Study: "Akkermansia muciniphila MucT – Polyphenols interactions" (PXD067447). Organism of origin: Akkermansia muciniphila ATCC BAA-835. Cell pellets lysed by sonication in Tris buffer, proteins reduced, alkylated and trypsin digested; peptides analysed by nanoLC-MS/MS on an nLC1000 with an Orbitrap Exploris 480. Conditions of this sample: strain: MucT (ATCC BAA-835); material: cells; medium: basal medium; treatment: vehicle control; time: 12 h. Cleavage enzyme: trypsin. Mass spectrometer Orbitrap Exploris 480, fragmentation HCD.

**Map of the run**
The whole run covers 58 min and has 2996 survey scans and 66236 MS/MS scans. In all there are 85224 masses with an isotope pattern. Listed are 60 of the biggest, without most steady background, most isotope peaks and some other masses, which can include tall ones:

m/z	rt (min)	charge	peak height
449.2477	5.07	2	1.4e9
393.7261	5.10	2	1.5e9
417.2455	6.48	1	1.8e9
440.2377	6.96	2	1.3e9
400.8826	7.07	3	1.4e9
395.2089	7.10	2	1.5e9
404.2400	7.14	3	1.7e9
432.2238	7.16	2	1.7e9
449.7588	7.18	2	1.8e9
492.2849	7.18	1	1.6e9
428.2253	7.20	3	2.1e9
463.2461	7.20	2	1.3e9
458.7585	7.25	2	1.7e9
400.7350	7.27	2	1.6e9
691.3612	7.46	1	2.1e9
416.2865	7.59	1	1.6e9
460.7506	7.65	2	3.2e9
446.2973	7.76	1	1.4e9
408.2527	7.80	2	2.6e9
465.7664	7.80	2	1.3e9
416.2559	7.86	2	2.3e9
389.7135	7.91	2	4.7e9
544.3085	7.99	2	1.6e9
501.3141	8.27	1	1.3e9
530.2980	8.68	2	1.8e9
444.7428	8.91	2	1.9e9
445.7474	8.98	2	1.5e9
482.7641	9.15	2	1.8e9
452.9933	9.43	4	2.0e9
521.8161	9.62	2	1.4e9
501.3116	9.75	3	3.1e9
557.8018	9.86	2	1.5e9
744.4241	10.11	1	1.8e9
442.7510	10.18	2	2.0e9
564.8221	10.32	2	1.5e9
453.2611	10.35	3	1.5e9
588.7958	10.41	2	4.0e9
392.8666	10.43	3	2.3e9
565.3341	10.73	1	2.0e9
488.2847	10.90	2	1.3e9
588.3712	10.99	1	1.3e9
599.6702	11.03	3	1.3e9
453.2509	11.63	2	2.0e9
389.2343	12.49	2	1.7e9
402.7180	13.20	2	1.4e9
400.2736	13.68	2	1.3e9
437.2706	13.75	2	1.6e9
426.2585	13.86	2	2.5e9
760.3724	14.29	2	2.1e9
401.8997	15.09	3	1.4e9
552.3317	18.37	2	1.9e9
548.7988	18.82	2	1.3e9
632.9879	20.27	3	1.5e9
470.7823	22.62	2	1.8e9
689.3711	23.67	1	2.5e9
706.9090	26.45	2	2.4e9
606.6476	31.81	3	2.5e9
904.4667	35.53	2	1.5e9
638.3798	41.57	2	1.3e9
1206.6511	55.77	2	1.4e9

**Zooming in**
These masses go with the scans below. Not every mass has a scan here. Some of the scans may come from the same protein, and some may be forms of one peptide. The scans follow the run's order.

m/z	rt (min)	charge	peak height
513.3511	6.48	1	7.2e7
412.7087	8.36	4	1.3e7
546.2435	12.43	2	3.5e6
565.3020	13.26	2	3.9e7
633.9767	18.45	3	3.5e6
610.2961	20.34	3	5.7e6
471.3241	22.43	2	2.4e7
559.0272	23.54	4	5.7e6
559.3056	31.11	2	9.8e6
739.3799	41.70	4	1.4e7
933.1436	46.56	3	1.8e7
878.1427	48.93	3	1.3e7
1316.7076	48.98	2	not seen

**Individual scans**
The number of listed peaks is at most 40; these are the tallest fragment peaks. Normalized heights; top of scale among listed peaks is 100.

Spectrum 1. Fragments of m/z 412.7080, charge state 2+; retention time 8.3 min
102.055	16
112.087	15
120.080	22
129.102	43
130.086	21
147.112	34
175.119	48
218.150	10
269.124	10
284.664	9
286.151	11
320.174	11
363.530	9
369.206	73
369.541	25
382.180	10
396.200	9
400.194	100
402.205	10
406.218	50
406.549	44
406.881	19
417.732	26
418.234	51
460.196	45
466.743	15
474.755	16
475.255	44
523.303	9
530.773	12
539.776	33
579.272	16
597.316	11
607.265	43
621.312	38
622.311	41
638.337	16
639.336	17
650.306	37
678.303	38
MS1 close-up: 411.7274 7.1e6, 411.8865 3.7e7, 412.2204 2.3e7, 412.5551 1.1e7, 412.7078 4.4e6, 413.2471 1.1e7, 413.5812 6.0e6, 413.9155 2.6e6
Top candidate: RCAEFAK (high, 90%)
Protein: Isoleucine--tRNA ligase (ileS, B2UM84)
Labelled peaks: 102.055 -> imm(E) | 112.087 -> imm(R-17) | 120.080 -> imm(F) | 129.102 -> y1-18 | 130.086 -> y1-17 | 147.112 -> y1 | 218.150 -> y2 | 460.196 -> b4 | 579.272 -> a5 | 607.265 -> b5 | 650.306 -> a6 | 678.303 -> b6

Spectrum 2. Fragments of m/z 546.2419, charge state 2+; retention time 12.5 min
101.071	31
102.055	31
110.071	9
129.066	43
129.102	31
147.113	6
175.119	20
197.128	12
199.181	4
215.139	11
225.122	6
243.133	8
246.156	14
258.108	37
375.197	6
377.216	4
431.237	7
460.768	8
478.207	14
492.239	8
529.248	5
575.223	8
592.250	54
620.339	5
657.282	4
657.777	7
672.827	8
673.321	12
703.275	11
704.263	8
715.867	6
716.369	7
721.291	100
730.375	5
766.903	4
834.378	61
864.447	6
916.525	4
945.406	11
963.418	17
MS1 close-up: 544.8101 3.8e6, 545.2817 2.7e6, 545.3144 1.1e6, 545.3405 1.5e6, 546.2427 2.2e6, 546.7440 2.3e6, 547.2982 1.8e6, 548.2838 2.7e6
Top candidate: GAELENCEAR (very high, 99%)
Protein: Isoleucine--tRNA ligase (ileS, B2UM84)
Labelled peaks: 101.071 -> a2 | 102.055 -> imm(E) | 129.066 -> b2 | 175.119 -> y1 | 215.139 -> EL-28 internal | 225.122 -> EL-18 internal | 243.133 -> EL internal | 246.156 -> y2 | 258.108 -> b3 | 375.197 -> y3 | 478.207 -> y4 | 575.223 -> y5-17 | 592.250 -> y5 | 703.275 -> y6-18 | 704.263 -> y6-17 | 721.291 -> y6 | 834.378 -> y7 | 945.406 -> y8-18 | 963.418 -> y8

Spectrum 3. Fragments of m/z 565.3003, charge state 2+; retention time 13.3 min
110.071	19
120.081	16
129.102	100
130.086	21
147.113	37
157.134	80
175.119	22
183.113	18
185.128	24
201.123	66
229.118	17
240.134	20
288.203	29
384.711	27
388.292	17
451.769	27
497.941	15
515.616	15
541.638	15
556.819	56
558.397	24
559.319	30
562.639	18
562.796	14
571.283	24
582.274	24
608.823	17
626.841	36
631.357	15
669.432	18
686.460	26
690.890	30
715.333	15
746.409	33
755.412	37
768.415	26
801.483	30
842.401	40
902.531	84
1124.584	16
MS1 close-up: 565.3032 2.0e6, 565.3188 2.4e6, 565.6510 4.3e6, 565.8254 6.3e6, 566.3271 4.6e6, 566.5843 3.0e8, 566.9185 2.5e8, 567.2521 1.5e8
Top candidate: ARDLDAAEIR (high, 90%)
Protein: Isoleucine--tRNA ligase (ileS, B2UM84)
Labelled peaks: 175.119 -> y1 | 288.203 -> y2 | 559.319 -> y5 | 571.283 -> b5 | 842.401 -> b8

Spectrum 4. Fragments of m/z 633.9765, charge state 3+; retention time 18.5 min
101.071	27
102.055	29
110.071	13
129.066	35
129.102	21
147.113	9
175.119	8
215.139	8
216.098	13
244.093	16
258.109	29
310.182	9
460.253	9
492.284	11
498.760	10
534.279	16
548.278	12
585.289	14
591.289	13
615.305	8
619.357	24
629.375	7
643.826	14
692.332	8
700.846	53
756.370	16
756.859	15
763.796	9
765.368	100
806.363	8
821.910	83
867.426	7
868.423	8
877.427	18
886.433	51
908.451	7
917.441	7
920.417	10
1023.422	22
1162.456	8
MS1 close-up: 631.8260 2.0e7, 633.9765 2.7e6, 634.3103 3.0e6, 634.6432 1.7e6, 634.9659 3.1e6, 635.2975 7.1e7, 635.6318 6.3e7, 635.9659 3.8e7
Against scan 2, the neutral mass is about 808.44 Da heavier. Recurring here: that scan's b2, b3 and y1.
Top candidate: GAELENC(+71.04)EARHPFLSR (moderate, 70%)
Protein: Isoleucine--tRNA ligase (ileS, B2UM84), if the peptide is right
Labelled peaks: 101.071 -> a2 | 102.055 -> imm(E) | 110.071 -> imm(H) | 129.066 -> b2 | 175.119 -> y1 | 216.098 -> EN-28 internal | 244.093 -> EN internal | 258.109 -> b3 | 310.182 -> y5^2 | 492.284 -> y8^2 | 548.278 -> y13^3 | 591.289 -> y14^3 | 619.357 -> y5 | 643.826 -> y10^2 | 692.332 -> y11-17^2 | 700.846 -> y11^2 | 756.859 -> y12-17^2 | 765.368 -> y12^2 | 821.910 -> y13^2 | 877.427 -> y14-18^2 | 886.433 -> y14^2

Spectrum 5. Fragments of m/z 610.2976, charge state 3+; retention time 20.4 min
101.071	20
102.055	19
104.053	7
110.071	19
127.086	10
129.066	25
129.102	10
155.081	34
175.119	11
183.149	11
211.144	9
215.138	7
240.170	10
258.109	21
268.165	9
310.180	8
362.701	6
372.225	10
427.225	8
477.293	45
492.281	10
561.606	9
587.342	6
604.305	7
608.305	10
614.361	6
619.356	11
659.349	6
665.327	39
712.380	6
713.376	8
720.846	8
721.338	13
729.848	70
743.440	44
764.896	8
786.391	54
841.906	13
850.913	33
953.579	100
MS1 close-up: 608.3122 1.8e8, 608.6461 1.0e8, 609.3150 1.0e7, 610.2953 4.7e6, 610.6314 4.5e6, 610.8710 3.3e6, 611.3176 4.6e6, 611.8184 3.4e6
Against scan 2, this peptide measures about 737.40 Da heavier. The peaks in common include that scan's b2, b3 and y1.
Top candidate: GAELENCEARHPFLSR (very high, 99%)
Protein: Isoleucine--tRNA ligase (ileS, B2UM84)
Labelled peaks: 101.071 -> a2 | 102.055 -> imm(E) | 110.071 -> imm(H) | 129.066 -> b2 | 175.119 -> y1 | 258.109 -> b3 | 310.180 -> y5^2 | 492.281 -> y8^2 | 608.305 -> y10^2 | 619.356 -> y5 | 665.327 -> y11^2 | 720.846 -> y12-18^2 | 721.338 -> y12-17^2 | 729.848 -> y12^2 | 786.391 -> y13^2 | 841.906 -> y14-18^2 | 850.913 -> y14^2

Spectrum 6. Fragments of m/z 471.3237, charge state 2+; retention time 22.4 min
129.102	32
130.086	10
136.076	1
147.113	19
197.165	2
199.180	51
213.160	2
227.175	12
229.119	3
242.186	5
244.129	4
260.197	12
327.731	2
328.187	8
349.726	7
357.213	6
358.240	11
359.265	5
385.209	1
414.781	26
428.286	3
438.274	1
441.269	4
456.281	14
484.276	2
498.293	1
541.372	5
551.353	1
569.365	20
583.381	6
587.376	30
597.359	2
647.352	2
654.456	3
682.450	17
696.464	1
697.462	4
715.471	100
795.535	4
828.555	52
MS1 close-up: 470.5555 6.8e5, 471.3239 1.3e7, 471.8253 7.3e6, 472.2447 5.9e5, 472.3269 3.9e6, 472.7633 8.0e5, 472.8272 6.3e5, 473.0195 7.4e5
Top candidate: ILKDLVLK (very high, 99%)
Protein: Isoleucine--tRNA ligase (ileS, B2UM84)
Labelled peaks: 129.102 -> y1-18 | 130.086 -> y1-17 | 147.113 -> y1 | 199.180 -> a2 | 213.160 -> LV internal | 227.175 -> b2 | 229.119 -> DL internal | 242.186 -> y2-18 | 244.129 -> KD internal | 260.197 -> y2 | 328.187 -> DLV internal | 349.726 -> y6-17^2 | 357.213 -> LKD internal | 358.240 -> y6^2 | 359.265 -> y3 | 414.781 -> y7^2 | 441.269 -> DLVL internal | 456.281 -> KDLV internal | 569.365 -> y5-18 | 583.381 -> b5 | 587.376 -> y5 | 654.456 -> a6 | 682.450 -> b6 | 697.462 -> y6-18 | 715.471 -> y6 | 795.535 -> b7 | 828.555 -> y7

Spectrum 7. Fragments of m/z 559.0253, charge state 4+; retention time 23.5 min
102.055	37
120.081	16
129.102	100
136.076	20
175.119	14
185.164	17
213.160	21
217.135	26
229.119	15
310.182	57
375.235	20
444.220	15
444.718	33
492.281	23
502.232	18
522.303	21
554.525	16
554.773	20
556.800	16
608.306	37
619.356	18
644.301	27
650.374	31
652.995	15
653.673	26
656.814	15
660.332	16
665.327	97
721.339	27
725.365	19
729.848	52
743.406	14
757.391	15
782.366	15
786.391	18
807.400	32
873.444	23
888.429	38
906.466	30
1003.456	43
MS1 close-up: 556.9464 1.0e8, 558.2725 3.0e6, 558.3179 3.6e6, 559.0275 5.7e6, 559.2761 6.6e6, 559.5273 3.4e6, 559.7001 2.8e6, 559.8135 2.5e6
Compared with scan 5, the neutral mass is about 404.20 Da heavier. The peaks in common include that scan's y1, y5, y5^2, y8^2, y10^2, y11^2, y12^2 and y13^2.
Top candidate: EFKGAELENCEARHPFLSR (very high, 99%)
Protein: Isoleucine--tRNA ligase (ileS, B2UM84)
Labelled peaks: 102.055 -> a1 | 120.081 -> imm(F) | 175.119 -> y1 | 310.182 -> y5^2 | 375.235 -> y3 | 444.220 -> b4-18 | 492.281 -> y8^2 | 522.303 -> y4 | 554.525 -> precursor-18^4 | 554.773 -> precursor-17^4 | 556.800 -> y9^2 | 608.306 -> y10^2 | 619.356 -> y5 | 644.301 -> b6-18 | 652.995 -> y17^3 | 656.814 -> y11-17^2 | 665.327 -> y11^2 | 721.339 -> y12-17^2 | 729.848 -> y12^2 | 757.391 -> b7-18 | 786.391 -> y13^2

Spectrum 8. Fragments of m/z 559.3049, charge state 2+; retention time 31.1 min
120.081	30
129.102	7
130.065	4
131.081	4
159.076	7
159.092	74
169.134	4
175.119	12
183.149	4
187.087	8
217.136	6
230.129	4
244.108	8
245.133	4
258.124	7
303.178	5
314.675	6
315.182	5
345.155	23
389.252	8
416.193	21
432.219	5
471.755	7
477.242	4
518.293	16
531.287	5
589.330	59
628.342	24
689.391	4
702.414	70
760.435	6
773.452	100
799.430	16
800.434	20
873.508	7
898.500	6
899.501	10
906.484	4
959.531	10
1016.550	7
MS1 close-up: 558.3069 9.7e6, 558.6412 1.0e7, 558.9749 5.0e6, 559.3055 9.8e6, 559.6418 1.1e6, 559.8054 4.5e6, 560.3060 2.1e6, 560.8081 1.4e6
Top candidate: TGWALAETIR (very high, 99%)
Protein: Isoleucine--tRNA ligase (ileS, B2UM84)
Labelled peaks: 131.081 -> a2 | 159.076 -> b2 | 159.092 -> imm(W) | 175.119 -> y1 | 230.129 -> WA-28 internal | 244.108 -> GW internal | 258.124 -> WA internal | 345.155 -> b3 | 389.252 -> y3 | 416.193 -> b4 | 471.755 -> y8-17^2 | 518.293 -> y4 | 589.330 -> y5 | 702.414 -> y6 | 773.452 -> y7 | 959.531 -> y8 | 1016.550 -> y9
Probable second peptide in the scan: TVDRVLDVFPVEQR (3+, m/z 558.31): 303.178 -> y2 | 432.219 -> y3 | 531.287 -> y4 | 628.342 -> y5 | 799.430 -> b7 | 898.500 -> b8

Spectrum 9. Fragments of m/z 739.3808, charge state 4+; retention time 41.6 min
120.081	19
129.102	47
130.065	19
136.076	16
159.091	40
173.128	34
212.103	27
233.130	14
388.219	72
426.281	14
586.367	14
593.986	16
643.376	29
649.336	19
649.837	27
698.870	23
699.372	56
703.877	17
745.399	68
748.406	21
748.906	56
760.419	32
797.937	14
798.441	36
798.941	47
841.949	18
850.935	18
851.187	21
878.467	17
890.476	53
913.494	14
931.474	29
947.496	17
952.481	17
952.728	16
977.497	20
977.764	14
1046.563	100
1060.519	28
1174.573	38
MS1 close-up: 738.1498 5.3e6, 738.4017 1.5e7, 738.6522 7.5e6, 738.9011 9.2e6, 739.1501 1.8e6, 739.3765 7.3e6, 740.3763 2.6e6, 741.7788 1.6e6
Top candidate: RLGVFGDWENPYLTMKPAYEANILR at M+1 (high, 90%)
Protein: Isoleucine--tRNA ligase (ileS, B2UM84)
Labelled peaks: 120.081 -> imm(F) | 136.076 -> imm(Y) | 159.091 -> imm(W) | 212.103 -> NP internal | 426.281 -> b4 | 586.367 -> y5 | 593.986 -> y15^3 | 703.877 -> y12^2 | 745.399 -> b7 | 760.419 -> y13^2 | 841.949 -> y14^2 | 878.467 -> y7 | 890.476 -> y15^2 | 931.474 -> b8 | 947.496 -> y16^2 | 1046.563 -> y9 | 1060.519 -> b9 | 1174.573 -> b10

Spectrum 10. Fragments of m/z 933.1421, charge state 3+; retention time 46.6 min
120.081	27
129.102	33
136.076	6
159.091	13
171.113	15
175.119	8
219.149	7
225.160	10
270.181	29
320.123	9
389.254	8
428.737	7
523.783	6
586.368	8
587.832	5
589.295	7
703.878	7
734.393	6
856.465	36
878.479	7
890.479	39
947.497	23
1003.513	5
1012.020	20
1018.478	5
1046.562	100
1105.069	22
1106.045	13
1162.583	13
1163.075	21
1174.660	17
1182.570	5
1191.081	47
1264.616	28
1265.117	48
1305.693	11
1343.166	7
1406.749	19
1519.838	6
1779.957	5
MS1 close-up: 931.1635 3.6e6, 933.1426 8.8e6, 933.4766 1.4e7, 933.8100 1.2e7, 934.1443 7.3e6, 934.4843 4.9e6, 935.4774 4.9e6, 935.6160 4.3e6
Top candidate: LGVFGDWENPYLTMKPAYEANILR (very high, 99%)
Protein: Isoleucine--tRNA ligase (ileS, B2UM84)
Labelled peaks: 120.081 -> imm(F) | 136.076 -> imm(Y) | 159.091 -> imm(W) | 171.113 -> b2 | 175.119 -> y1 | 270.181 -> b3 | 320.123 -> FGD internal | 523.783 -> y9^2 | 586.368 -> y5 | 587.832 -> y10^2 | 589.295 -> b6 | 703.878 -> y12^2 | 734.393 -> PYLTMK internal | 878.479 -> y7 | 890.479 -> y15^2 | 947.497 -> y16^2 | 1003.513 -> y17-17^2 | 1012.020 -> y17^2 | 1046.562 -> y9 | 1105.069 -> y18^2 | 1162.583 -> y19^2 | 1163.075 -> y19^2 13C | 1174.660 -> y10 | 1182.570 -> y20-17^2 | 1191.081 -> y20^2 | 1264.616 -> y21^2 | 1265.117 -> y21^2 13C | 1305.693 -> y11 | 1406.749 -> y12 | 1519.838 -> y13 | 1779.957 -> y15

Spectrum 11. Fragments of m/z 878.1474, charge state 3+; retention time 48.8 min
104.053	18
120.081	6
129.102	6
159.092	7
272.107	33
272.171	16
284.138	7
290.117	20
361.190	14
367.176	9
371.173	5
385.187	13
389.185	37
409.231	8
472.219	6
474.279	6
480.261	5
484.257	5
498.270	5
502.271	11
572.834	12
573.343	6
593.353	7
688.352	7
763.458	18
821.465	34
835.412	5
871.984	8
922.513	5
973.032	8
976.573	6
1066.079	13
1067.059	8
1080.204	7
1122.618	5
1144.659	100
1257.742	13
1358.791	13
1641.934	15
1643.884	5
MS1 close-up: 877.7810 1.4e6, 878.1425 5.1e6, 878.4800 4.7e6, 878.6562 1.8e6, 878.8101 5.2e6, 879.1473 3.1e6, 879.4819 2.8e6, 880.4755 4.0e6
Top candidate: ASMVIWTTTPWTLPANVGLALHPR (low, 45%); else ASMVIWTTTPWTLPANVGIALHPR (low, 45%)
I/L variants: identical fragment masses.
Protein: Isoleucine--tRNA ligase (ileS, B2UM84)
Labelled peaks, taking the likeliest candidate: 104.053 -> imm(M) | 159.092 -> imm(W) | 272.107 -> b3-18 | 272.171 -> y2 | 284.138 -> PW internal | 290.117 -> b3 | 361.190 -> a4 | 367.176 -> TPW-18 internal | 371.173 -> b4-18 | 385.187 -> TPW internal | 389.185 -> b4 | 409.231 -> y3 | 484.257 -> b5-18 | 498.270 -> PWTL internal | 502.271 -> b5 | 572.834 -> y11^2 | 593.353 -> y5 | 688.352 -> b6 | 763.458 -> y7 | 821.465 -> y15^2 | 871.984 -> y16^2 | 922.513 -> y17^2 | 973.032 -> y18^2 | 976.573 -> y9 | 1066.079 -> y19^2 | 1122.618 -> y20^2 | 1144.659 -> y11 | 1257.742 -> y12 | 1358.791 -> y13 | 1641.934 -> y15

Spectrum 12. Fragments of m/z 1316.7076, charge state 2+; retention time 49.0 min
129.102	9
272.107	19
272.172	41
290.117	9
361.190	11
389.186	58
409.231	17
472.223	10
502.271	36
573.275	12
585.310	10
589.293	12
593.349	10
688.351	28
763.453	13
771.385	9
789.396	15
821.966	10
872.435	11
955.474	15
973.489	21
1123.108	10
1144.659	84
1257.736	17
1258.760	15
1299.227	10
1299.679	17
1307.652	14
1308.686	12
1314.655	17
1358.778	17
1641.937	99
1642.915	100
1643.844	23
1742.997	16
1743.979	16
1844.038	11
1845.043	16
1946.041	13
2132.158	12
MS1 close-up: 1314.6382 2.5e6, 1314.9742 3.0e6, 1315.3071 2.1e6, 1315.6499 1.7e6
Top candidate: ASMVIWTTTPWTLPANVGLALHPR (low, 50%); else ASMVIWTTTPWTLPANVGIALHPR (low, 50%)
I/L variants: identical fragment masses.
Protein: Isoleucine--tRNA ligase (ileS, B2UM84)
Labelled peaks, taking the likeliest candidate: 272.107 -> b3-18 | 272.172 -> y2 | 290.117 -> b3 | 361.190 -> a4 | 389.186 -> b4 | 409.231 -> y3 | 502.271 -> b5 | 593.349 -> y5 | 688.351 -> b6 | 763.453 -> y7 | 771.385 -> b7-18 | 789.396 -> b7 | 872.435 -> b8-18 | 973.489 -> b9-18 | 1144.659 -> y11 | 1257.736 -> y12 | 1358.778 -> y13 | 1641.937 -> y15 | 1742.997 -> y16 | 1844.038 -> y17 | 1845.043 -> y17 13C

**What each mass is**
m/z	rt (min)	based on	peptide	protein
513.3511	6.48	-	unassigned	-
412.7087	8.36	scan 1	RCAEFAK	ileS
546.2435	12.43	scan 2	GAELENCEAR	ileS
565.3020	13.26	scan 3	ARDLDAAEIR	ileS
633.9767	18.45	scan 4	GAELENC(+71.04)EARHPFLSR (uncertain)	ileS, if the peptide is right
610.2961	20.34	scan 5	GAELENCEARHPFLSR	ileS
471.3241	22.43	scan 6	ILKDLVLK	ileS
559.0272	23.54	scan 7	EFKGAELENCEARHPFLSR	ileS
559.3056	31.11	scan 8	TGWALAETIR	ileS
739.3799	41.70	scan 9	RLGVFGDWENPYLTMKPAYEANILR at M+1	ileS
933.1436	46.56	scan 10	LGVFGDWENPYLTMKPAYEANILR	ileS
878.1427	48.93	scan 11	ASMVIWTTTPWTLPANVGLALHPR (I or L uncertain)	ileS
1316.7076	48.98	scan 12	ASMVIWTTTPWTLPANVGLALHPR (I or L uncertain)	ileS

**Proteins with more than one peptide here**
- Scans 1, 2, 3, 5, 6, 7, 8, 9, 10, 11 and 12: 10 peptides of Isoleucine--tRNA ligase (ileS, B2UM84). These scans cover residues 79-86, 116-125, 127-133, 145-169, 227-250 and 281-309 of its 909 residues. Scan 4 may belong here too.